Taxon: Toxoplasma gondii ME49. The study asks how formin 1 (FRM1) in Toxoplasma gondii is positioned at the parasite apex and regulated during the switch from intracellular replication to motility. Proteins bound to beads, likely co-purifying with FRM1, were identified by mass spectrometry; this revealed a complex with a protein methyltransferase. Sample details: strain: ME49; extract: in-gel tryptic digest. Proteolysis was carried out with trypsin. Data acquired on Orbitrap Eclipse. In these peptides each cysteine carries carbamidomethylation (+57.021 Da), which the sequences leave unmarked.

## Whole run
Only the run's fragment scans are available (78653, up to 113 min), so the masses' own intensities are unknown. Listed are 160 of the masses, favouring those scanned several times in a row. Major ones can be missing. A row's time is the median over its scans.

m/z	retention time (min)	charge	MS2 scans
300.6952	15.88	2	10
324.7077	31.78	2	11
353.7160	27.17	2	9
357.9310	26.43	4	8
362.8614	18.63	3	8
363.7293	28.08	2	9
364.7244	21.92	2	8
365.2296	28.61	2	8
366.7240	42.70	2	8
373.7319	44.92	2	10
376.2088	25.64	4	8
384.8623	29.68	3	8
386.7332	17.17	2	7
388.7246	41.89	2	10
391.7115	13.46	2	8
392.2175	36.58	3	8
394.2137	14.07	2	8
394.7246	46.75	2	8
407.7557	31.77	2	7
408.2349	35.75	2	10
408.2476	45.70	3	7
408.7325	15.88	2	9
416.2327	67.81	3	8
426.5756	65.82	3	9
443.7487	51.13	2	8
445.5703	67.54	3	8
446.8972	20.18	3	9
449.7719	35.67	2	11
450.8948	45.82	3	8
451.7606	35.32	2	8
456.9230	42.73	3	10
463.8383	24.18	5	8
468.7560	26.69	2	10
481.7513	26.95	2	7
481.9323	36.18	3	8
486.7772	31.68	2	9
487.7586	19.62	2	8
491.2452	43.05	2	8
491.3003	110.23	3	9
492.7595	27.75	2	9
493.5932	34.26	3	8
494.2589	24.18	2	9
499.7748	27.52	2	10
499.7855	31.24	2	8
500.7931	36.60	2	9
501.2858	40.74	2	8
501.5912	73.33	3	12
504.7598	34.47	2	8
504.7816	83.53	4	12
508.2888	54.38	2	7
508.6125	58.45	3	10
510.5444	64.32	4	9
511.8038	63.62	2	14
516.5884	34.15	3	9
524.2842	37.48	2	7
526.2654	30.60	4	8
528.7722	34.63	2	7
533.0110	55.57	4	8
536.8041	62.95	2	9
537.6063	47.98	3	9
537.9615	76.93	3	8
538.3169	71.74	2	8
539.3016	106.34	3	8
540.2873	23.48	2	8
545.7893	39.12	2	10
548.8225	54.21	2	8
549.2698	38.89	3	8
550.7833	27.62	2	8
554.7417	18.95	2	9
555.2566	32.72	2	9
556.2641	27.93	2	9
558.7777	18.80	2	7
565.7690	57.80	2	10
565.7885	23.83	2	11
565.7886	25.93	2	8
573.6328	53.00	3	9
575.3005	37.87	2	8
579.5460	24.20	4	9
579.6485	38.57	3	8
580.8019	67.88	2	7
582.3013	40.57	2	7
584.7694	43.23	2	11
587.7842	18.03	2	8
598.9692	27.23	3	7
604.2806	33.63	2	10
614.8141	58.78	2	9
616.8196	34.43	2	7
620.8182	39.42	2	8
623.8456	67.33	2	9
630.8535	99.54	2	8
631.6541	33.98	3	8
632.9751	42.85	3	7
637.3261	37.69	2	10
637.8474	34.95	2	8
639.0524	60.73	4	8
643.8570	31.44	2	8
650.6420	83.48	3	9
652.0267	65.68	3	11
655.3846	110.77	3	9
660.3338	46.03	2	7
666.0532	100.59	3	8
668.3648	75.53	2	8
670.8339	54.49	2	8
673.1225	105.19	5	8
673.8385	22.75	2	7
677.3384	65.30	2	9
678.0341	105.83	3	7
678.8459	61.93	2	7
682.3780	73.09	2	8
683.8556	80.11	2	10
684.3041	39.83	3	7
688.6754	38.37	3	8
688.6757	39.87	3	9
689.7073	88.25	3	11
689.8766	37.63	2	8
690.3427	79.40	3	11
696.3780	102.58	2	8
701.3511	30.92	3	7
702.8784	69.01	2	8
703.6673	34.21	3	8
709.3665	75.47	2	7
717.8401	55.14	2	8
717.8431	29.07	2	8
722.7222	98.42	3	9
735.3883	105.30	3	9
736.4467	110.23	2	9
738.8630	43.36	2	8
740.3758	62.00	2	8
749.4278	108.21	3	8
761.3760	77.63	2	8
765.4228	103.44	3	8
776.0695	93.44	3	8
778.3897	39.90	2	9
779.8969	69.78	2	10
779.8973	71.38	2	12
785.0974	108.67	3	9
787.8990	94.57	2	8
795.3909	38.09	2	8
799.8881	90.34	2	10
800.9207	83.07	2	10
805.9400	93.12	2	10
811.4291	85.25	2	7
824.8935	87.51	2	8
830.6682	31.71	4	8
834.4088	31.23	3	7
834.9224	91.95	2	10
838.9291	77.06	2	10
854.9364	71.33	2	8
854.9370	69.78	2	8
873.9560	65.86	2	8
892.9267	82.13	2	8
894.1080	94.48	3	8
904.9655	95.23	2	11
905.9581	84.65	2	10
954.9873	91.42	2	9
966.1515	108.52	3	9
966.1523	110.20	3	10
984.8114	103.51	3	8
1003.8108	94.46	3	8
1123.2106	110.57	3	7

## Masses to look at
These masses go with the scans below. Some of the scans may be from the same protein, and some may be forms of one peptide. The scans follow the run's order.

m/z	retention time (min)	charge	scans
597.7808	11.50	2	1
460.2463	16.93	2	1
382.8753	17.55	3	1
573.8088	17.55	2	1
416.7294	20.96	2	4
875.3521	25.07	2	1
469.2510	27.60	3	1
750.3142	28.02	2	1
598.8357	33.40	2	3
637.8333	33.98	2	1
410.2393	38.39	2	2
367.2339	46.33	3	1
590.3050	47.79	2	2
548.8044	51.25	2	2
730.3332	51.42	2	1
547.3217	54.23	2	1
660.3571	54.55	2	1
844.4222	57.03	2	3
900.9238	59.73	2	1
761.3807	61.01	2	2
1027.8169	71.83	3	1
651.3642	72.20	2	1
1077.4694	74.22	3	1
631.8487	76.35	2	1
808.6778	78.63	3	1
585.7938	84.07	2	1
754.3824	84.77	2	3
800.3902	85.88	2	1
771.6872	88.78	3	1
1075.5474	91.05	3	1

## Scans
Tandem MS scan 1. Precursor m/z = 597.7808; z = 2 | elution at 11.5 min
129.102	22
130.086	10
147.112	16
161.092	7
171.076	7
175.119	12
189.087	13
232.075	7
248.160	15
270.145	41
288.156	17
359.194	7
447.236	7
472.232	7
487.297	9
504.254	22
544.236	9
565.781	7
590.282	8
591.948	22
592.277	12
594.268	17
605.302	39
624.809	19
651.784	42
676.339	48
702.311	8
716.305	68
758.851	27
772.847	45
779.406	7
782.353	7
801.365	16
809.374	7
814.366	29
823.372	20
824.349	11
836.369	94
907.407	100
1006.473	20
Peptide matches:
#1 STVACATGSGQR, very strong, 99%
Source protein: Cysteine repeat modular protein B (TGRH88_015880, A0A7J6KC99)
Ions assigned: {"161.092": "a2+", "171.076": "b2-H2O+", "175.119": "y1+", "189.087": "b2+", "232.075": "int. AC", "270.145": "b3-H2O+", "288.156": "b3+", "359.194": "b4+", "447.236": "y4+", "504.254": "y5+", "605.302": "y6+", "676.339": "y7+", "836.369": "y8+", "907.407": "y9+", "1006.473": "y10+"}

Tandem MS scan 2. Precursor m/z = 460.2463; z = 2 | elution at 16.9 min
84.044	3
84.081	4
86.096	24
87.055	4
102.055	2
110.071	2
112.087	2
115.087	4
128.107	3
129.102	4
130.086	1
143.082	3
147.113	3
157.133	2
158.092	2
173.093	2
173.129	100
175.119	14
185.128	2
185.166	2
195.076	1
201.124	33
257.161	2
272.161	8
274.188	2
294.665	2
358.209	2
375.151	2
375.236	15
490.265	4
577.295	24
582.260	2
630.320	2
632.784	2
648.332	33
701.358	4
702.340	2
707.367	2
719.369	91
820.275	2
Peptide matches:
#1 SLAASDTVR, very strong, 99%
Source protein: Cysteine repeat modular protein B (TGRH88_015880, A0A7J6KC99)
Ions assigned: {"86.096": "imm(L/I)", "112.087": "imm(R-NH3)", "115.087": "int. AA-CO", "143.082": "int. AA", "157.133": "int. LA-CO", "158.092": "y1-NH3+", "173.129": "a2+", "175.119": "y1+", "185.128": "int. LA", "201.124": "b2+", "257.161": "y2-NH3+", "272.161": "b3+", "274.188": "y2+", "358.209": "y3-NH3+", "375.151": "int. ASDT", "375.236": "y3+", "490.265": "y4+", "577.295": "y5+", "630.320": "y6-H2O+", "648.332": "y6+", "701.358": "y7-H2O+", "702.340": "y7-NH3+", "719.369": "y7+"}

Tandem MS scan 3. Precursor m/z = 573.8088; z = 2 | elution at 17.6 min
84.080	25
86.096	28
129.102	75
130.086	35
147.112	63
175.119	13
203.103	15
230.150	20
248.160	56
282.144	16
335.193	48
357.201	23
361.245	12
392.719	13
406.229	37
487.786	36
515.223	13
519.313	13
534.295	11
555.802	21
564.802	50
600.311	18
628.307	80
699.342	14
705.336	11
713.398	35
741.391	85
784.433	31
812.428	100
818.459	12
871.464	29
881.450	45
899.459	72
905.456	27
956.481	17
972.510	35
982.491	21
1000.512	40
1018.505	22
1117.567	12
Peptide matches:
#1 GDRDALIASTK, very strong, 99%
Source protein: Cysteine repeat modular protein B (TGRH88_015880, A0A7J6KC99)
Ions assigned: {"84.080": "imm(K-NH3)", "86.096": "imm(L/I)", "129.102": "y1-H2O+", "130.086": "y1-NH3+", "147.112": "y1+", "230.150": "y2-H2O+", "248.160": "y2+", "335.193": "y3+", "406.229": "y4+", "487.786": "y9++", "515.223": "b5+", "519.313": "y5+", "564.802": "parent-H2O++", "600.311": "a6+", "628.307": "b6+", "713.398": "a7+", "741.391": "b7+", "784.433": "a8+", "812.428": "b8+", "818.459": "y8+", "871.464": "a9+", "881.450": "b9-H2O+", "899.459": "b9+", "972.510": "a10+", "982.491": "b10-H2O+", "1000.512": "b10+"}

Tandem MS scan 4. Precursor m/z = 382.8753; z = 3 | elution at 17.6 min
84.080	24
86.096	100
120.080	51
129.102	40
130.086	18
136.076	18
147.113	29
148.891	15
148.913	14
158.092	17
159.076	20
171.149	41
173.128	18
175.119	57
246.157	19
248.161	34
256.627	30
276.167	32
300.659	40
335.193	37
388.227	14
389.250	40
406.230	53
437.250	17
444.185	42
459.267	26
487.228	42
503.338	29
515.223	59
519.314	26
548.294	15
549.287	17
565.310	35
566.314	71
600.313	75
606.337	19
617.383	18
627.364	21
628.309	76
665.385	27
The same neutral mass as scan 3, in a different charge state and at about the same time. Shared peaks include that scan's b5+, b6+, y1+, y2+, y3+, y4+ and y5+.
Peptide matches:
#1 GDRDALIASTK, very strong, 99%
Source protein: Cysteine repeat modular protein B (TGRH88_015880, A0A7J6KC99)
Ions assigned: {"84.080": "imm(K-NH3)", "86.096": "imm(L/I)", "129.102": "y1-H2O+", "130.086": "y1-NH3+", "147.113": "y1+", "248.161": "y2+", "335.193": "y3+", "406.230": "y4+", "444.185": "b4+", "487.228": "a5+", "515.223": "b5+", "519.314": "y5+", "600.313": "a6+", "628.309": "b6+"}

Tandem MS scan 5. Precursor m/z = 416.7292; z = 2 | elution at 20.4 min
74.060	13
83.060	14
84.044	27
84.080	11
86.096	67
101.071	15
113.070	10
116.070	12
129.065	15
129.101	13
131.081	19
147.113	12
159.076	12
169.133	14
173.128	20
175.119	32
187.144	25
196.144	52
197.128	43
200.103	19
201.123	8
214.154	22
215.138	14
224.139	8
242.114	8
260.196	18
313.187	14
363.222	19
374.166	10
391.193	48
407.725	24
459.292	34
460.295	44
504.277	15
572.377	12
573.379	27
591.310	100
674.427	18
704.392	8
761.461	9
Peptide matches:
#1 QISLSER, very strong, 99%
Source protein: Cysteine repeat modular protein B (TGRH88_015880, A0A7J6KC99)
Ions assigned: {"84.044": "imm(E-H2O)", "86.096": "imm(L/I)", "101.071": "a1+", "175.119": "y1+", "214.154": "a2+", "224.139": "b2-H2O+", "374.166": "y3-NH3+", "391.193": "y3+", "407.725": "parent-H2O++", "504.277": "y4+", "591.310": "y5+", "704.392": "y6+"}

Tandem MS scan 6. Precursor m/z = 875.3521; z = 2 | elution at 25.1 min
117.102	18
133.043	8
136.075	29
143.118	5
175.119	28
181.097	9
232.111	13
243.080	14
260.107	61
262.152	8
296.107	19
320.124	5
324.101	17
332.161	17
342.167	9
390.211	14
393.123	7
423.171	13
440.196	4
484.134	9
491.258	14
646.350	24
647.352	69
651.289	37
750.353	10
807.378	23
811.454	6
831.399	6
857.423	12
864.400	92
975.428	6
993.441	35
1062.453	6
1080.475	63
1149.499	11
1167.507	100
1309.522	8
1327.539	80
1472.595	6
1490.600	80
Peptide matches:
#1 VCYCSSEGGVCTGASR, very strong, 99%
Source protein: Cysteine repeat modular protein B (TGRH88_015880, A0A7J6KC99)
Ions assigned: {"133.043": "imm(C(cam))", "136.075": "imm(Y)", "175.119": "y1+", "232.111": "a2+", "260.107": "b2+", "262.152": "y2+", "296.107": "int. CY-CO", "324.101": "int. CY", "390.211": "y4+", "423.171": "b3+", "484.134": "int. CYC", "491.258": "y5+", "651.289": "y6+", "750.353": "y7+", "807.378": "y8+", "864.400": "y9+", "975.428": "y10-H2O+", "993.441": "y10+", "1080.475": "y11+", "1149.499": "y12-H2O+", "1167.507": "y12+", "1309.522": "y13-H2O+", "1327.539": "y13+", "1472.595": "y14-H2O+", "1490.600": "y14+"}

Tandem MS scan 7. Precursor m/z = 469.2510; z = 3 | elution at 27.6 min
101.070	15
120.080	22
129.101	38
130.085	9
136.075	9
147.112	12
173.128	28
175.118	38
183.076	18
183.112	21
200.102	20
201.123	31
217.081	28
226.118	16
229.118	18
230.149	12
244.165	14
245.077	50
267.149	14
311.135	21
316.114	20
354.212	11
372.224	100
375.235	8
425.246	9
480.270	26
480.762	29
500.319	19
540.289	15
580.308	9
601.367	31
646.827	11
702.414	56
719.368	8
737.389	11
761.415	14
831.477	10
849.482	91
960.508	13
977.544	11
Peptide matches:
#1 LDEAQFTTKPGAK, very strong, 99%
Source protein: Cysteine repeat modular protein B (TGRH88_015880, A0A7J6KC99)
Ions assigned: {"101.070": "imm(Q)", "120.080": "imm(F)", "129.101": "y1-H2O+", "130.085": "y1-NH3+", "147.112": "y1+", "200.102": "int. AQ", "201.123": "a2+", "217.081": "int. DE-CO", "226.118": "int. PGA", "229.118": "b2+", "230.149": "int. TK", "245.077": "int. DE", "316.114": "int. DEA", "354.212": "y4-H2O+", "372.224": "y4+", "425.246": "y8++", "480.270": "y9-H2O++", "480.762": "y9-NH3++", "500.319": "y5+", "580.308": "y11-H2O++", "601.367": "y6+", "646.827": "y12++", "702.414": "y7+", "831.477": "y8-H2O+", "849.482": "y8+", "960.508": "y9-NH3+", "977.544": "y9+"}

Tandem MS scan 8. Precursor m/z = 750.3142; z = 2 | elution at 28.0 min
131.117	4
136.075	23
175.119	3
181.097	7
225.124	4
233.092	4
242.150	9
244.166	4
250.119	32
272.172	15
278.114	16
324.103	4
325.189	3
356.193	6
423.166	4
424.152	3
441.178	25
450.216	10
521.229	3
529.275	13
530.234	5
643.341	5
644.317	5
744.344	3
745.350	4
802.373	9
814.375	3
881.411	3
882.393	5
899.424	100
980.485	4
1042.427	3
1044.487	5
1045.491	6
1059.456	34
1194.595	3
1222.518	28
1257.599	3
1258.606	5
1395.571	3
Peptide matches:
#1 NYYCPGTDQEPR, very strong, 99%
Source protein: Cysteine repeat modular protein B (TGRH88_015880, A0A7J6KC99)
Ions assigned: {"136.075": "imm(Y)", "175.119": "y1+", "250.119": "a2+", "272.172": "y2+", "278.114": "b2+", "324.103": "int. YC", "423.166": "b3-H2O+", "424.152": "b3-NH3+", "441.178": "b3+", "450.216": "y8++", "521.229": "y9-H2O++", "529.275": "y4+", "530.234": "y9++", "745.350": "y6+", "802.373": "y7+", "881.411": "y8-H2O+", "882.393": "y8-NH3+", "899.424": "y8+", "1042.427": "y9-NH3+", "1059.456": "y9+", "1222.518": "y10+"}

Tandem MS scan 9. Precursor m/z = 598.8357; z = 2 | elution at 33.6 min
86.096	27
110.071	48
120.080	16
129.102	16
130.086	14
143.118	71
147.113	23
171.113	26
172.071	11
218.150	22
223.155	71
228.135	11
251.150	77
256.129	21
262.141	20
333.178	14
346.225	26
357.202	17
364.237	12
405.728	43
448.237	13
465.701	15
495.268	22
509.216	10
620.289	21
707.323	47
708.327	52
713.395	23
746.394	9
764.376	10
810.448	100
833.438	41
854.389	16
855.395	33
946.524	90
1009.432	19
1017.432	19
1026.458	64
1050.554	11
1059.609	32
Peptide matches:
#1 HLISGLQSVDK, very strong, 99%
Source protein: Cysteine repeat modular protein B (TGRH88_015880, A0A7J6KC99)
Ions assigned: {"86.096": "imm(L/I)", "110.071": "imm(H)", "129.102": "y1-H2O+", "130.086": "y1-NH3+", "147.113": "y1+", "223.155": "a2+", "251.150": "b2+", "262.141": "y2+", "346.225": "b3-H2O+", "364.237": "b3+", "448.237": "y4+", "746.394": "y7+", "833.438": "y8+", "946.524": "y9+", "1050.554": "b10+", "1059.609": "y10+"}
Looks chimeric with: GLGNFSSAEDAK, 2+, precursor 598.28. Ions: b2+ 171.113, y2+ 218.150, b3+ 228.135, y3+ 333.178, y6+ 620.289, y7+ 707.323, y8+ 854.389

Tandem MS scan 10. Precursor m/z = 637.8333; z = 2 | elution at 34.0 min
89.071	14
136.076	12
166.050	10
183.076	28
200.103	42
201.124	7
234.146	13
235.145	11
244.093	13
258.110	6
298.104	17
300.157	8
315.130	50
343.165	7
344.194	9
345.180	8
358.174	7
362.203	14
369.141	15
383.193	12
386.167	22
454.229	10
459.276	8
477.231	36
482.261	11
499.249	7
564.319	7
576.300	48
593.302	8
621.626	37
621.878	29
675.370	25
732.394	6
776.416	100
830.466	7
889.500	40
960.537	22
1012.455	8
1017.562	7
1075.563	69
Peptide matches:
#1 AQDAITVVDQSK, very strong, 99%
Source protein: Cysteine repeat modular protein B (TGRH88_015880, A0A7J6KC99)
Ions assigned: {"183.076": "b2-NH3+", "200.103": "b2+", "201.124": "int. TV", "234.146": "y2+", "244.093": "int. QD", "298.104": "b3-NH3+", "300.157": "int. DAI", "315.130": "b3+", "343.165": "int. VDQ", "344.194": "y3-H2O+", "345.180": "y3-NH3+", "358.174": "a4+", "362.203": "y3+", "369.141": "b4-NH3+", "386.167": "b4+", "477.231": "y4+", "499.249": "b5+", "576.300": "y5+", "675.370": "y6+", "776.416": "y7+", "889.500": "y8+", "960.537": "y9+", "1075.563": "y10+"}

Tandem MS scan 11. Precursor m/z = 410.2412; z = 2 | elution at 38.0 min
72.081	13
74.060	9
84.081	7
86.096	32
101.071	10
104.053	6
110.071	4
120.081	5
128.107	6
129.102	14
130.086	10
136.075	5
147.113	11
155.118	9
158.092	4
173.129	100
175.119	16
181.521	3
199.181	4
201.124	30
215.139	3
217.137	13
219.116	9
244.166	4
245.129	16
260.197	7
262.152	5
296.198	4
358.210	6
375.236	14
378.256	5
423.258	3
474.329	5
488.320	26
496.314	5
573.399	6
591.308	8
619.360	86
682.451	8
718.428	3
Peptide matches:
#1 TVMLISR, very strong, 99%
Source protein: Cysteine repeat modular protein B (TGRH88_015880, A0A7J6KC99)
Ions assigned: {"72.081": "imm(V)", "74.060": "a1+", "86.096": "imm(L/I)", "104.053": "imm(M)", "158.092": "y1-NH3+", "173.129": "a2+", "175.119": "y1+", "201.124": "b2+", "262.152": "y2+", "358.210": "y3-NH3+", "375.236": "y3+", "488.320": "y4+", "619.360": "y5+", "718.428": "y6+"}

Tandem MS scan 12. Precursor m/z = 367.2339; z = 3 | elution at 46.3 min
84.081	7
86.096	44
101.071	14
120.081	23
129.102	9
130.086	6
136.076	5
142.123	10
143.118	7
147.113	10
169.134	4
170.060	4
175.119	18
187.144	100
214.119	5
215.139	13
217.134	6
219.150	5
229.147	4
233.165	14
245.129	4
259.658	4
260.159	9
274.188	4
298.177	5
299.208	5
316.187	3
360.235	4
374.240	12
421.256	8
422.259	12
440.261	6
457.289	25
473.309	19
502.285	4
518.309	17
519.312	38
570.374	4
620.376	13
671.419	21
Peptide matches:
#1 TITLTLPGKR, very strong, 99%
Source protein: Cysteine repeat modular protein B (TGRH88_015880, A0A7J6KC99)
Ions assigned: {"84.081": "imm(K-NH3)", "86.096": "imm(L/I)", "175.119": "y1+", "187.144": "a2+", "215.139": "b2+", "229.147": "y4++", "298.177": "b3-H2O+", "316.187": "b3+", "360.235": "y3+", "440.261": "y4-NH3+", "457.289": "y4+", "570.374": "y5+", "671.419": "y6+"}

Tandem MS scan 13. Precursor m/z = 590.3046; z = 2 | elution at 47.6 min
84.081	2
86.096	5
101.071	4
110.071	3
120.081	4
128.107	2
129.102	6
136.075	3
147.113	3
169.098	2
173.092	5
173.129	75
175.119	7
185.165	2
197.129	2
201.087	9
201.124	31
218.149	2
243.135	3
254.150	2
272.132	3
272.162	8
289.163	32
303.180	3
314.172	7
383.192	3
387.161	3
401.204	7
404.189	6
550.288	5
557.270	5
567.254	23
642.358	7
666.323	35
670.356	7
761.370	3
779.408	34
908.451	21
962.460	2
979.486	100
Peptide matches:
#1 TVAELVYDNR, very strong, 99%
Source protein: Cysteine repeat modular protein B (TGRH88_015880, A0A7J6KC99)
Ions assigned: {"86.096": "imm(L/I)", "136.075": "imm(Y)", "173.092": "int. AE-CO", "173.129": "a2+", "175.119": "y1+", "201.087": "int. AE", "201.124": "b2+", "243.135": "int. EL", "254.150": "b3-H2O+", "272.162": "b3+", "289.163": "y2+", "314.172": "int. AEL", "383.192": "b4-H2O+", "387.161": "y3-NH3+", "401.204": "b4+", "404.189": "y3+", "567.254": "y4+", "666.323": "y5+", "779.408": "y6+", "908.451": "y7+", "962.460": "y8-NH3+", "979.486": "y8+"}

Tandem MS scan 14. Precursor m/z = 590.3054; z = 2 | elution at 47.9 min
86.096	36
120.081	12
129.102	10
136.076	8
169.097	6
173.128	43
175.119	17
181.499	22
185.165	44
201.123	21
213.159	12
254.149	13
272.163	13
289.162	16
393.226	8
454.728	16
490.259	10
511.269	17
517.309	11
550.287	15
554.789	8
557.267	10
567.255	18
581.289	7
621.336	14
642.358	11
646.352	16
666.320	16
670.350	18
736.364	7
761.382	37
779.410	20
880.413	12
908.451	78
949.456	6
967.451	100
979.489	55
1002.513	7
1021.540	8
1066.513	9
The same precursor as scan 13 and at about the same time. Recurring here: that scan's b3+, y1+, y2+, y4+, y5+, y6+, y7+ and y8+.
Peptide matches:
#1 TVAELVYDNR, very strong, 99%
Source protein: Cysteine repeat modular protein B (TGRH88_015880, A0A7J6KC99)
Ions assigned: {"86.096": "imm(L/I)", "136.076": "imm(Y)", "173.128": "a2+", "175.119": "y1+", "185.165": "int. LV-CO", "201.123": "b2+", "213.159": "int. LV", "254.149": "b3-H2O+", "272.163": "b3+", "289.162": "y2+", "454.728": "y7++", "567.255": "y4+", "581.289": "parent-H2O++", "666.320": "y5+", "779.410": "y6+", "908.451": "y7+", "979.489": "y8+"}

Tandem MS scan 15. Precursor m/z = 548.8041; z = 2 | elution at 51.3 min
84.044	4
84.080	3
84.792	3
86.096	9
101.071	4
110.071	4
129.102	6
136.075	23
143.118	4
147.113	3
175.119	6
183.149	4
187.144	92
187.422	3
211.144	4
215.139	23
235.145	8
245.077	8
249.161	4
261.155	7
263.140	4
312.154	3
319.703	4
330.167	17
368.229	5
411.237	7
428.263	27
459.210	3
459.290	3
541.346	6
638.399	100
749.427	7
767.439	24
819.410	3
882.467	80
Peptide matches:
#1 TLDEPLPVGR, very strong, 99%
Source protein: Cysteine repeat modular protein B (TGRH88_015880, A0A7J6KC99)
Ions assigned: {"84.044": "imm(E-H2O)", "86.096": "imm(L/I)", "175.119": "y1+", "183.149": "int. PL-CO", "187.144": "a2+", "211.144": "int. PL", "215.139": "b2+", "245.077": "int. DE", "312.154": "b3-H2O+", "319.703": "y6++", "330.167": "b3+", "411.237": "y4-NH3+", "428.263": "y4+", "459.210": "b4+", "541.346": "y5+", "638.399": "y6+", "749.427": "y7-H2O+", "767.439": "y7+", "882.467": "y8+"}

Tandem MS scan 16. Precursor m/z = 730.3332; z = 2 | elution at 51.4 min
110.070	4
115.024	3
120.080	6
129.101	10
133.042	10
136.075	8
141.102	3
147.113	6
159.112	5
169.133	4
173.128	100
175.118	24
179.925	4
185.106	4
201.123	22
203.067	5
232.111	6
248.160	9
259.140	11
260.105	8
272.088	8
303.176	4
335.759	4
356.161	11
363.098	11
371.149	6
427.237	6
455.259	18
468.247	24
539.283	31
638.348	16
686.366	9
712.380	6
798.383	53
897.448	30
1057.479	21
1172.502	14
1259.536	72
Peptide matches:
#1 SISDCVCVAGYTK, very strong, 99%
Source protein: Cysteine repeat modular protein B (TGRH88_015880, A0A7J6KC99)
Ions assigned: {"129.101": "y1-H2O+", "133.042": "imm(C(cam))", "136.075": "imm(Y)", "147.113": "y1+", "173.128": "a2+", "201.123": "b2+", "203.067": "int. SD", "232.111": "int. CV-CO", "248.160": "y2+", "260.105": "int. CV", "363.098": "int. SDC", "468.247": "y4+", "539.283": "y5+", "638.348": "y6+", "798.383": "y7+", "897.448": "y8+", "1057.479": "y9+", "1172.502": "y10+", "1259.536": "y11+"}

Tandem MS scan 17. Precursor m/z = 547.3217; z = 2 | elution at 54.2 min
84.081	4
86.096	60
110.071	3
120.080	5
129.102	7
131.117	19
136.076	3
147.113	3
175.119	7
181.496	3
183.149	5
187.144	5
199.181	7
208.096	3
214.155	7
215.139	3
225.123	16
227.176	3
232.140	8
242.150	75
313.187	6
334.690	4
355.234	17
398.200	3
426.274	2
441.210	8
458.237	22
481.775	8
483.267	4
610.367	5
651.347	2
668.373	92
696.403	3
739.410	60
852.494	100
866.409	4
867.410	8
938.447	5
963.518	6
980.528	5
Peptide matches:
#1 IQIAPIPEGR, very strong, 99%
Source protein: Cysteine repeat modular protein B (TGRH88_015880, A0A7J6KC99)
Ions assigned: {"86.096": "imm(L/I)", "175.119": "y1+", "214.155": "a2+", "225.123": "b2-NH3+", "232.140": "y2+", "242.150": "b2+", "313.187": "int. QIA", "334.690": "y6++", "355.234": "b3+", "426.274": "b4+", "441.210": "y4-NH3+", "458.237": "y4+", "481.775": "y9-H2O++", "651.347": "y6-NH3+", "668.373": "y6+", "739.410": "y7+", "852.494": "y8+", "963.518": "y9-NH3+"}

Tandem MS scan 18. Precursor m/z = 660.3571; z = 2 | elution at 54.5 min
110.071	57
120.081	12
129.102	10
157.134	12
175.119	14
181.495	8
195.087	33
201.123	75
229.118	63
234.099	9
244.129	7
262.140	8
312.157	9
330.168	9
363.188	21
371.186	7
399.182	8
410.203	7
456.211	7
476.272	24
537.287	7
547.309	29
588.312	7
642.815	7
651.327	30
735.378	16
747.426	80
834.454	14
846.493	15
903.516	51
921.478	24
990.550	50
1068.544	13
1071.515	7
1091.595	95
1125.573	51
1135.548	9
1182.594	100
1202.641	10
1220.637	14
Peptide matches:
#1 VETSGVSLALTDK, very strong, 99%
Source protein: Cysteine repeat modular protein B (TGRH88_015880, A0A7J6KC99)
Ions assigned: {"129.102": "y1-H2O+", "201.123": "a2+", "229.118": "b2+", "244.129": "y2-H2O+", "262.140": "y2+", "312.157": "b3-H2O+", "330.168": "b3+", "363.188": "y3+", "456.211": "b5-H2O+", "476.272": "y4+", "547.309": "y5+", "747.426": "y7+", "846.493": "y8+", "903.516": "y9+", "990.550": "y10+", "1091.595": "y11+", "1220.637": "y12+"}

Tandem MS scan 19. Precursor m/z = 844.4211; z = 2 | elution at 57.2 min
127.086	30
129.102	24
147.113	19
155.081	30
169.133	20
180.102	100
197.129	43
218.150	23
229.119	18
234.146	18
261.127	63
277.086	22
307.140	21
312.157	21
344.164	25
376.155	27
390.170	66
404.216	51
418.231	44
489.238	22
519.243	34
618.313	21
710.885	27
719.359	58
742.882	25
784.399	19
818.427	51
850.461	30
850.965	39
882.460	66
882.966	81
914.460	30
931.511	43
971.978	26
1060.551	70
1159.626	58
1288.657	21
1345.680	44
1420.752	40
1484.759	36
Peptide matches:
#1 GPSTGEVEIVTVDGEAK, very strong, 99%
Source protein: Cysteine repeat modular protein B (TGRH88_015880, A0A7J6KC99)
Ions assigned: {"127.086": "a2+", "129.102": "y1-H2O+", "147.113": "y1+", "155.081": "b2+", "218.150": "y2+", "404.216": "y4+", "519.243": "y5+", "618.313": "y6+", "719.359": "y7+", "818.427": "y8+", "931.511": "y9+", "1060.551": "y10+", "1159.626": "y11+", "1288.657": "y12+", "1345.680": "y13+"}

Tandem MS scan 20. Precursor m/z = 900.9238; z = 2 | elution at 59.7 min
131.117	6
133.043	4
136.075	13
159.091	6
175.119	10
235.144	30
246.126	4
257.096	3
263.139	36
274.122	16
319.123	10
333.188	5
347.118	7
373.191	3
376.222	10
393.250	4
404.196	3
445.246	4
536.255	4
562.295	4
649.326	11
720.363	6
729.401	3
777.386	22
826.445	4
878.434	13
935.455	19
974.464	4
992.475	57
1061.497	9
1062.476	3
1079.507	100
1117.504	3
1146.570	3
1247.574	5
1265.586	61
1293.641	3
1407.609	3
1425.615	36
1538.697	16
Peptide matches:
#1 YVLCWSGGTGASTQSAR, very strong, 99%
Source protein: Cysteine repeat modular protein B (TGRH88_015880, A0A7J6KC99)
Ions assigned: {"133.043": "imm(C(cam))", "136.075": "imm(Y)", "159.091": "imm(W)", "175.119": "y1+", "235.144": "a2+", "246.126": "int. LC-CO", "263.139": "b2+", "274.122": "int. LC", "319.123": "int. CW-CO", "333.188": "y3+", "347.118": "int. CW", "373.191": "int. VLC", "376.222": "b3+", "536.255": "b4+", "562.295": "y5+", "649.326": "y6+", "720.363": "y7+", "777.386": "y8+", "878.434": "y9+", "935.455": "y10+", "974.464": "y11-H2O+", "992.475": "y11+", "1061.497": "y12-H2O+", "1062.476": "y12-NH3+", "1079.507": "y12+", "1247.574": "y13-H2O+", "1265.586": "y13+", "1407.609": "y14-H2O+", "1425.615": "y14+", "1538.697": "y15+"}

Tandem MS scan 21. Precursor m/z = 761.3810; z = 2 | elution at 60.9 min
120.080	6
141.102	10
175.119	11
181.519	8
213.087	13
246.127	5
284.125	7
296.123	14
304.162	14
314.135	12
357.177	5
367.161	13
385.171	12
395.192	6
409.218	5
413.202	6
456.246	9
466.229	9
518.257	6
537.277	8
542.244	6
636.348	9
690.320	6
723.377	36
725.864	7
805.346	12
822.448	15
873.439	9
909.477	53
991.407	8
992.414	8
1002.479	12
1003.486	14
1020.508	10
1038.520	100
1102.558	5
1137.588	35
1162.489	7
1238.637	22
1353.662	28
Peptide matches:
#1 APDTVESVSVQFSR, very strong, 99%
Source protein: Cysteine repeat modular protein B (TGRH88_015880, A0A7J6KC99)
Ions assigned: {"120.080": "imm(F)", "141.102": "a2+", "175.119": "y1+", "213.087": "int. PD", "284.125": "b3+", "296.123": "int. PDT-H2O", "314.135": "int. PDT", "357.177": "a4+", "367.161": "b4-H2O+", "385.171": "b4+", "409.218": "y3+", "413.202": "int. PDTV", "466.229": "b5-H2O+", "537.277": "y4+", "542.244": "int. PDTVE", "636.348": "y5+", "723.377": "y6+", "725.864": "y13++", "822.448": "y7+", "909.477": "y8+", "1020.508": "y9-H2O+", "1038.520": "y9+", "1137.588": "y10+", "1238.637": "y11+", "1353.662": "y12+"}
Looks chimeric with: REDAAFDADSTVELNQVDER, 3+, precursor 760.69. Ions: y2+ 304.162, y4+ 518.257, b6+ 690.320, b7+ 805.346, y7+ 873.439, b9+ 991.407, y8+ 1002.479

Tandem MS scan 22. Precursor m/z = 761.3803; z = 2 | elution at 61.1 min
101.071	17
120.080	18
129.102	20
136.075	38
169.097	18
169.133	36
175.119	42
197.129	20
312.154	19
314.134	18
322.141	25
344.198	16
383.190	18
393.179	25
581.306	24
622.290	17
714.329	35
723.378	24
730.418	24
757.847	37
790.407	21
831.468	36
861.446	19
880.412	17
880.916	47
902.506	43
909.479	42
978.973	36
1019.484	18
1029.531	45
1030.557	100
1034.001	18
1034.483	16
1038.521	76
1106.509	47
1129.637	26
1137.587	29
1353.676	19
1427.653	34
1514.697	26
The same precursor as scan 21 and at about the same time. Shared peaks include that scan's y1+, y6+, y8+, y9+, y10+ and y12+.
Peptide matches:
#1 APDTVESVSVQFSR, strong, 90%
Source protein: Cysteine repeat modular protein B (TGRH88_015880, A0A7J6KC99)
Ions assigned: {"101.071": "imm(Q)", "120.080": "imm(F)", "169.097": "b2+", "175.119": "y1+", "314.134": "int. PDT", "723.378": "y6+", "909.479": "y8+", "1038.521": "y9+", "1137.587": "y10+", "1353.676": "y12+"}

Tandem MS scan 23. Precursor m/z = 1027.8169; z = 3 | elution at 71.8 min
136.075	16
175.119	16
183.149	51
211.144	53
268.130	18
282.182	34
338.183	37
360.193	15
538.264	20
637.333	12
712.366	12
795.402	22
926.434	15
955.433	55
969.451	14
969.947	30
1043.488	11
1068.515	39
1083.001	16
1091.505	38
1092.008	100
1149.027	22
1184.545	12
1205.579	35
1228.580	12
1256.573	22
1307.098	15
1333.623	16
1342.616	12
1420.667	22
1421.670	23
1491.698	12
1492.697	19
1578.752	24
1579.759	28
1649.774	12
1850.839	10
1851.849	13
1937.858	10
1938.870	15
Peptide matches:
#1 STPLATGSANPFSGGSASASQHLCGTVAEYR, very strong, 99%
Source protein: Cysteine repeat modular protein B (TGRH88_015880, A0A7J6KC99)
Ions assigned: {"136.075": "imm(Y)", "175.119": "y1+", "183.149": "int. PL-CO", "211.144": "int. PL", "268.130": "b3-H2O+", "282.182": "int. PLA", "338.183": "y2+", "538.264": "y4+", "637.333": "y5+", "795.402": "y7+", "955.433": "y8+", "969.451": "y19++", "969.947": "y19++ isotope", "1068.515": "y9+", "1083.001": "y21-NH3++", "1091.505": "y21++", "1205.579": "y10+", "1333.623": "y11+", "1420.667": "y12+", "1421.670": "y12+ isotope", "1491.698": "y13+", "1492.697": "y13+ isotope", "1578.752": "y14+", "1579.759": "y14+ isotope", "1649.774": "y15+", "1850.839": "y18+", "1851.849": "y18+ isotope"}

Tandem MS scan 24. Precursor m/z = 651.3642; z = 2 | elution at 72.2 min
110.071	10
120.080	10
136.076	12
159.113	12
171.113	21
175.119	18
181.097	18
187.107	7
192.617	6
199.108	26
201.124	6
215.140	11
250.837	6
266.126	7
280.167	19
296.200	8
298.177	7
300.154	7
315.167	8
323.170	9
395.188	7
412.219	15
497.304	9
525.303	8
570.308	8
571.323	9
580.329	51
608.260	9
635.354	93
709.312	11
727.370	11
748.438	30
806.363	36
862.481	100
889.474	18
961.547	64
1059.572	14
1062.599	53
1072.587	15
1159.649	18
Peptide matches:
#1 AAPTVNLPSLYR, very strong, 99%
Source protein: Cysteine repeat modular protein B (TGRH88_015880, A0A7J6KC99)
Ions assigned: {"136.076": "imm(Y)", "171.113": "int. PT-CO", "175.119": "y1+", "181.097": "int. PT-H2O", "199.108": "int. PT", "201.124": "int. TV", "280.167": "int. PTV-H2O", "298.177": "int. PTV", "315.167": "int. TVN", "323.170": "b4-H2O+", "412.219": "int. PTVN", "525.303": "int. PTVNL", "571.323": "y10-H2O++", "580.329": "y10++", "635.354": "y5+", "748.438": "y6+", "862.481": "y7+", "961.547": "y8+", "1062.599": "y9+", "1159.649": "y10+"}
Looks chimeric with: SVVHFLQM(ox)ADPTWSCR, 3+, precursor 650.64. Ions: b2+ 187.107, b5+ 570.308, y4+ 608.260, y5+ 709.312, y6+ 806.363

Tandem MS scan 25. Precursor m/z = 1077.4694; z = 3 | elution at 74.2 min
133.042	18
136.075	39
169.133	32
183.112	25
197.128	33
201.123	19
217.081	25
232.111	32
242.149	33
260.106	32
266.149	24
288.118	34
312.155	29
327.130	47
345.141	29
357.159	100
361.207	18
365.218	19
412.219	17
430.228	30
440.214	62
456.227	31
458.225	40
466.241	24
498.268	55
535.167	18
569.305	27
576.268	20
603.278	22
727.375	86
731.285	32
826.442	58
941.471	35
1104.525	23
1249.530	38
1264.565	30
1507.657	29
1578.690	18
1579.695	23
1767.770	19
Peptide matches:
#1 ISEAGLYPVCVCDSTANECYDVGTAHVDK, strong, 90%
Source protein: Cysteine repeat modular protein B (TGRH88_015880, A0A7J6KC99)
Ions assigned: {"133.042": "imm(C(cam))", "136.075": "imm(Y)", "169.133": "int. PV-CO", "183.112": "b2-H2O+", "197.128": "int. PV", "201.123": "b2+", "217.081": "int. SE", "232.111": "int. VC-CO", "242.149": "int. AGL", "260.106": "int. VC", "288.118": "int. SEA", "312.155": "b3-H2O+", "345.141": "int. SEAG", "357.159": "int. PVC", "361.207": "y3+", "430.228": "a5+", "440.214": "b5-H2O+", "456.227": "int. PVCV", "458.225": "b5+", "498.268": "y4+", "535.167": "int. CVCD", "569.305": "y5+", "727.375": "y7+", "731.285": "int. PVCVCD", "826.442": "y8+", "941.471": "y9+", "1104.525": "y10+", "1264.565": "y11+", "1507.657": "y13+", "1578.690": "y14+", "1579.695": "y14+ isotope"}

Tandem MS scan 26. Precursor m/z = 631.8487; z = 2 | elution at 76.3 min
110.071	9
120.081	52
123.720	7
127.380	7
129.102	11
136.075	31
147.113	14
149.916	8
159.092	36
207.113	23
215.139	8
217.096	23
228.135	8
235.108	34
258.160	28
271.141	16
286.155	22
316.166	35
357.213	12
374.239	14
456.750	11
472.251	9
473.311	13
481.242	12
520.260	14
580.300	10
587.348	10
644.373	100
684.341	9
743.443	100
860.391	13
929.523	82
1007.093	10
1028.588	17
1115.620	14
Peptide matches:
#1 FSVWVGNVQVK, very strong, 99%
Source protein: Cysteine repeat modular protein B (TGRH88_015880, A0A7J6KC99)
Ions assigned: {"120.081": "imm(F)", "129.102": "y1-H2O+", "147.113": "y1+", "159.092": "imm(W)", "207.113": "a2+", "217.096": "b2-H2O+", "228.135": "int. VQ", "235.108": "b2+", "258.160": "int. VW-CO", "271.141": "int. VGN", "286.155": "int. VW", "316.166": "b3-H2O+", "357.213": "y3-NH3+", "374.239": "y3+", "456.750": "y8-NH3++", "473.311": "y4+", "520.260": "b4+", "587.348": "y5+", "644.373": "y6+", "743.443": "y7+", "929.523": "y8+", "1028.588": "y9+", "1115.620": "y10+"}

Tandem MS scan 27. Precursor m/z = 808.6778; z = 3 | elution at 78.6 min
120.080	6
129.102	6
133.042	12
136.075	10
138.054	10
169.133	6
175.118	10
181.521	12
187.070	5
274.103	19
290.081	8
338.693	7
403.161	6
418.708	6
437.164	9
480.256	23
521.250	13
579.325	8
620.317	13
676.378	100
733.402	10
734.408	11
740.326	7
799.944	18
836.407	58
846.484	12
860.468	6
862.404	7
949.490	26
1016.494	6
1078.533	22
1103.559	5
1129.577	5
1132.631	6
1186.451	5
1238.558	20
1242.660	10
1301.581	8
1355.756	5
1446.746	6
Peptide matches:
#1 SGEYFDSTNNACELCPVGTFR, very strong, 99%
Source protein: Cysteine repeat modular protein B (TGRH88_015880, A0A7J6KC99)
Ions assigned: {"120.080": "imm(F)", "133.042": "imm(C(cam))", "136.075": "imm(Y)", "175.118": "y1+", "187.070": "int. GE", "274.103": "b3+", "290.081": "int. CE", "338.693": "y6++", "403.161": "int. CEL", "418.708": "y7++", "437.164": "b4+", "480.256": "y4+", "579.325": "y5+", "676.378": "y6+", "836.407": "y7+", "949.490": "y8+", "1078.533": "y9+", "1238.558": "y10+"}

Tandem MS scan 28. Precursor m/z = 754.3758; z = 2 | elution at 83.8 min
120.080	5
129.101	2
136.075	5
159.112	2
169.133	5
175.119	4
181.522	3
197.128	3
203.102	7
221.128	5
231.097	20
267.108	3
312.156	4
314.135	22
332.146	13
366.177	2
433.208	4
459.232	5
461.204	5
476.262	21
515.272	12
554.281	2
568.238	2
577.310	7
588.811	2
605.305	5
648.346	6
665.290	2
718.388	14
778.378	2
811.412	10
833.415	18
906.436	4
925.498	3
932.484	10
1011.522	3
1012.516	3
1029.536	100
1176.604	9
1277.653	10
Peptide matches:
#1 TETFPVDLEPGFR, very strong, 99%
Source protein: Cysteine repeat modular protein B (TGRH88_015880, A0A7J6KC99)
Ions assigned: {"120.080": "imm(F)", "169.133": "int. PV-CO", "175.119": "y1+", "197.128": "int. PV", "203.102": "a2+", "231.097": "b2+", "312.156": "int. PVD", "314.135": "b3-H2O+", "332.146": "b3+", "459.232": "y4-NH3+", "461.204": "b4-H2O+", "476.262": "y4+", "515.272": "y9++", "554.281": "int. PVDLE", "588.811": "y10++", "605.305": "y5+", "718.388": "y6+", "833.415": "y7+", "932.484": "y8+", "1011.522": "y9-H2O+", "1012.516": "y9-NH3+", "1029.536": "y9+", "1176.604": "y10+", "1277.653": "y11+"}
Looks chimeric with: EHVSDPLQLDNSLYAPSFAR, 3+, precursor 753.71. Ions: b2+ 267.108, b3+ 366.177, b5+ 568.238, y5+ 577.310, y6+ 648.346, b6+ 665.290, b7+ 778.378, y7+ 811.412, b8+ 906.436

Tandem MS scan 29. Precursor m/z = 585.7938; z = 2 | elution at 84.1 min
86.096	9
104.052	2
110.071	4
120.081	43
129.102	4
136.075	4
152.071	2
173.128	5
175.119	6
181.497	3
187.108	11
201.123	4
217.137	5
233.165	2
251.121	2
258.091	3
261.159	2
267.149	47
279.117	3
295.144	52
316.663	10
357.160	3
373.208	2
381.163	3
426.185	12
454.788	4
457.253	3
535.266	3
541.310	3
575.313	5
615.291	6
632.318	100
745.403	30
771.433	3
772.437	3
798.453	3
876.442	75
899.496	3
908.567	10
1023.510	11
Peptide matches:
#1 FFMLPCVTR, very strong, 99%
Source protein: Cysteine repeat modular protein B (TGRH88_015880, A0A7J6KC99)
Ions assigned: {"86.096": "imm(L/I)", "104.052": "imm(M)", "120.081": "imm(F)", "173.128": "int. VT-CO", "175.119": "y1+", "201.123": "int. VT", "251.121": "int. FM-CO", "258.091": "int. PC", "267.149": "a2+", "279.117": "int. FM", "295.144": "b2+", "316.663": "y5++", "357.160": "int. PCV", "373.208": "y6++", "426.185": "b3+", "535.266": "y4+", "615.291": "y5-NH3+", "632.318": "y5+", "745.403": "y6+", "876.442": "y7+", "1023.510": "y8+"}

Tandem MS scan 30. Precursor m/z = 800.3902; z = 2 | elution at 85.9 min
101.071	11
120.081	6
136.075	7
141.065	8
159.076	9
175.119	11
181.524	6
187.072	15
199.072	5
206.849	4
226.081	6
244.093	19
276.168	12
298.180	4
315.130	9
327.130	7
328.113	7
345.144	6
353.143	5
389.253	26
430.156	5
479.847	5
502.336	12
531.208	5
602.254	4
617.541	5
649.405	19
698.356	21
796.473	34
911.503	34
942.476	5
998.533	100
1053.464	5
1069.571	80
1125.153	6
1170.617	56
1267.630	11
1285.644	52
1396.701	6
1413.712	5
Peptide matches:
#1 GEQDTASDFFILTR, very strong, 99%
Source protein: Cysteine repeat modular protein B (TGRH88_015880, A0A7J6KC99)
Ions assigned: {"101.071": "imm(Q)", "120.081": "imm(F)", "159.076": "a2+", "175.119": "y1+", "187.072": "b2+", "244.093": "int. QD", "276.168": "y2+", "315.130": "b3+", "389.253": "y3+", "430.156": "b4+", "502.336": "y4+", "531.208": "b5+", "649.405": "y5+", "698.356": "y12-H2O++", "796.473": "y6+", "911.503": "y7+", "998.533": "y8+", "1069.571": "y9+", "1170.617": "y10+", "1267.630": "y11-H2O+", "1285.644": "y11+", "1413.712": "y12+"}

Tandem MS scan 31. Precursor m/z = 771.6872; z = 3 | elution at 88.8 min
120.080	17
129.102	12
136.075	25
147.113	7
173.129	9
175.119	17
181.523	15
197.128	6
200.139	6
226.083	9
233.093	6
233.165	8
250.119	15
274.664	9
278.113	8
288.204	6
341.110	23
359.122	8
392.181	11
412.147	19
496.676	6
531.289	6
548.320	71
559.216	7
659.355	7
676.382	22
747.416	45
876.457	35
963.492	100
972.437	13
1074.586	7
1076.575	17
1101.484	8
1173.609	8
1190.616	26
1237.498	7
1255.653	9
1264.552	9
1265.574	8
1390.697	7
Peptide matches:
#1 ENDAFDCASLNLSEAQPYLR, very strong, 99%
Source protein: Cysteine repeat modular protein B (TGRH88_015880, A0A7J6KC99)
Ions assigned: {"120.080": "imm(F)", "136.075": "imm(Y)", "175.119": "y1+", "226.083": "b2-H2O+", "274.664": "y4++", "288.204": "y2+", "341.110": "b3-H2O+", "359.122": "b3+", "412.147": "b4-H2O+", "531.289": "y4-NH3+", "548.320": "y4+", "559.216": "b5-H2O+", "659.355": "y5-NH3+", "676.382": "y5+", "747.416": "y6+", "876.457": "y7+", "963.492": "y8+", "1076.575": "y9+", "1190.616": "y10+"}

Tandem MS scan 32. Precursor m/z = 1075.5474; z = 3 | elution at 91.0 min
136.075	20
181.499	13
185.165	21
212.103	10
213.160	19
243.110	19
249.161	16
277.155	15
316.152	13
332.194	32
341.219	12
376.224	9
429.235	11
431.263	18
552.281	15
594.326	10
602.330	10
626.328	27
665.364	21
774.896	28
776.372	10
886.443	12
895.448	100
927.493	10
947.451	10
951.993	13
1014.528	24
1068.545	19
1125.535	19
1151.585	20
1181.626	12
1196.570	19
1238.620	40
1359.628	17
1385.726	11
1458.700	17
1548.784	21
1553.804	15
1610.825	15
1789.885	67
Peptide matches:
#1 LVQNFESEVLYIPGSPNVSHSYVAYVGQK, very strong, 99%
Source protein: Cysteine repeat modular protein B (TGRH88_015880, A0A7J6KC99)
Ions assigned: {"136.075": "imm(Y)", "185.165": "a2+", "212.103": "int. PN", "213.160": "b2+", "243.110": "int. QN", "249.161": "int. LY-CO", "277.155": "int. LY", "316.152": "int. SEV", "332.194": "y3+", "341.219": "b3+", "376.224": "int. VLY", "429.235": "int. SEVL", "431.263": "y4+", "552.281": "int. PGSPNV", "594.326": "y5+", "602.330": "b5+", "665.364": "y6+", "774.896": "y14++", "886.443": "y17-H2O++", "895.448": "y17++", "927.493": "y8+", "947.451": "b8+", "951.993": "y18++", "1014.528": "y9+", "1151.585": "y10+", "1238.620": "y11+", "1548.784": "y14+", "1789.885": "y17+"}

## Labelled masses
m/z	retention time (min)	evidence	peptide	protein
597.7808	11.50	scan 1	STVACATGSGQR	TGRH88_015880
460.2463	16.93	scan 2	SLAASDTVR	TGRH88_015880
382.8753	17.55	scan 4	GDRDALIASTK	TGRH88_015880
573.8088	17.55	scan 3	GDRDALIASTK	TGRH88_015880
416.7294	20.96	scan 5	QISLSER	TGRH88_015880
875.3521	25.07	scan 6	VCYCSSEGGVCTGASR	TGRH88_015880
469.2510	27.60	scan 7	LDEAQFTTKPGAK	TGRH88_015880
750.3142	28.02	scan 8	NYYCPGTDQEPR	TGRH88_015880
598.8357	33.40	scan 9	HLISGLQSVDK	TGRH88_015880
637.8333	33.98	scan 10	AQDAITVVDQSK	TGRH88_015880
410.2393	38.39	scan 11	TVMLISR	TGRH88_015880
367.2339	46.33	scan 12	TITLTLPGKR	TGRH88_015880
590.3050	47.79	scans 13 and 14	TVAELVYDNR	TGRH88_015880
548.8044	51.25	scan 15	TLDEPLPVGR	TGRH88_015880
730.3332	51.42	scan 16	SISDCVCVAGYTK	TGRH88_015880
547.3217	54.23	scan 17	IQIAPIPEGR	TGRH88_015880
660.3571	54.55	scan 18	VETSGVSLALTDK	TGRH88_015880
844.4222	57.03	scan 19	GPSTGEVEIVTVDGEAK	TGRH88_015880
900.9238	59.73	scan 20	YVLCWSGGTGASTQSAR	TGRH88_015880
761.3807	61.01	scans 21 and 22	APDTVESVSVQFSR	TGRH88_015880
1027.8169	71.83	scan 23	STPLATGSANPFSGGSASASQHLCGTVAEYR	TGRH88_015880
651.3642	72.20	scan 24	AAPTVNLPSLYR	TGRH88_015880
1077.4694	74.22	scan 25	ISEAGLYPVCVCDSTANECYDVGTAHVDK	TGRH88_015880
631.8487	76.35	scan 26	FSVWVGNVQVK	TGRH88_015880
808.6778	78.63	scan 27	SGEYFDSTNNACELCPVGTFR	TGRH88_015880
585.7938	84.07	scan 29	FFMLPCVTR	TGRH88_015880
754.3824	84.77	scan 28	TETFPVDLEPGFR	TGRH88_015880
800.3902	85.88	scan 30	GEQDTASDFFILTR	TGRH88_015880
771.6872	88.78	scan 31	ENDAFDCASLNLSEAQPYLR	TGRH88_015880
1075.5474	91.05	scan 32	LVQNFESEVLYIPGSPNVSHSYVAYVGQK	TGRH88_015880

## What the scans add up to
- Scans 1, 2, 3, 4, 5, 6, 7, 8, 9, 10, 11, 12, 13, 14, 15, 16, 17, 18, 19, 20, 21, 22, 23, 24, 25, 26, 27, 28, 29, 30, 31 and 32: 29 peptides of Cysteine repeat modular protein B (TGRH88_015880, A0A7J6KC99). These scans cover residues 4093-4106, 4154-4184, 4347-4376, 4383-4396, 4453-4472, 4585-4596, 4670-4726, 4733-4741, 4769-4798, 4806-4817, 4885-4913, 4948-4976, 4981-4999, 5065-5076, 5269-5293, 5408-5428, 5556-5568, 5600-5623 and 5650-5661 of its 7603 residues.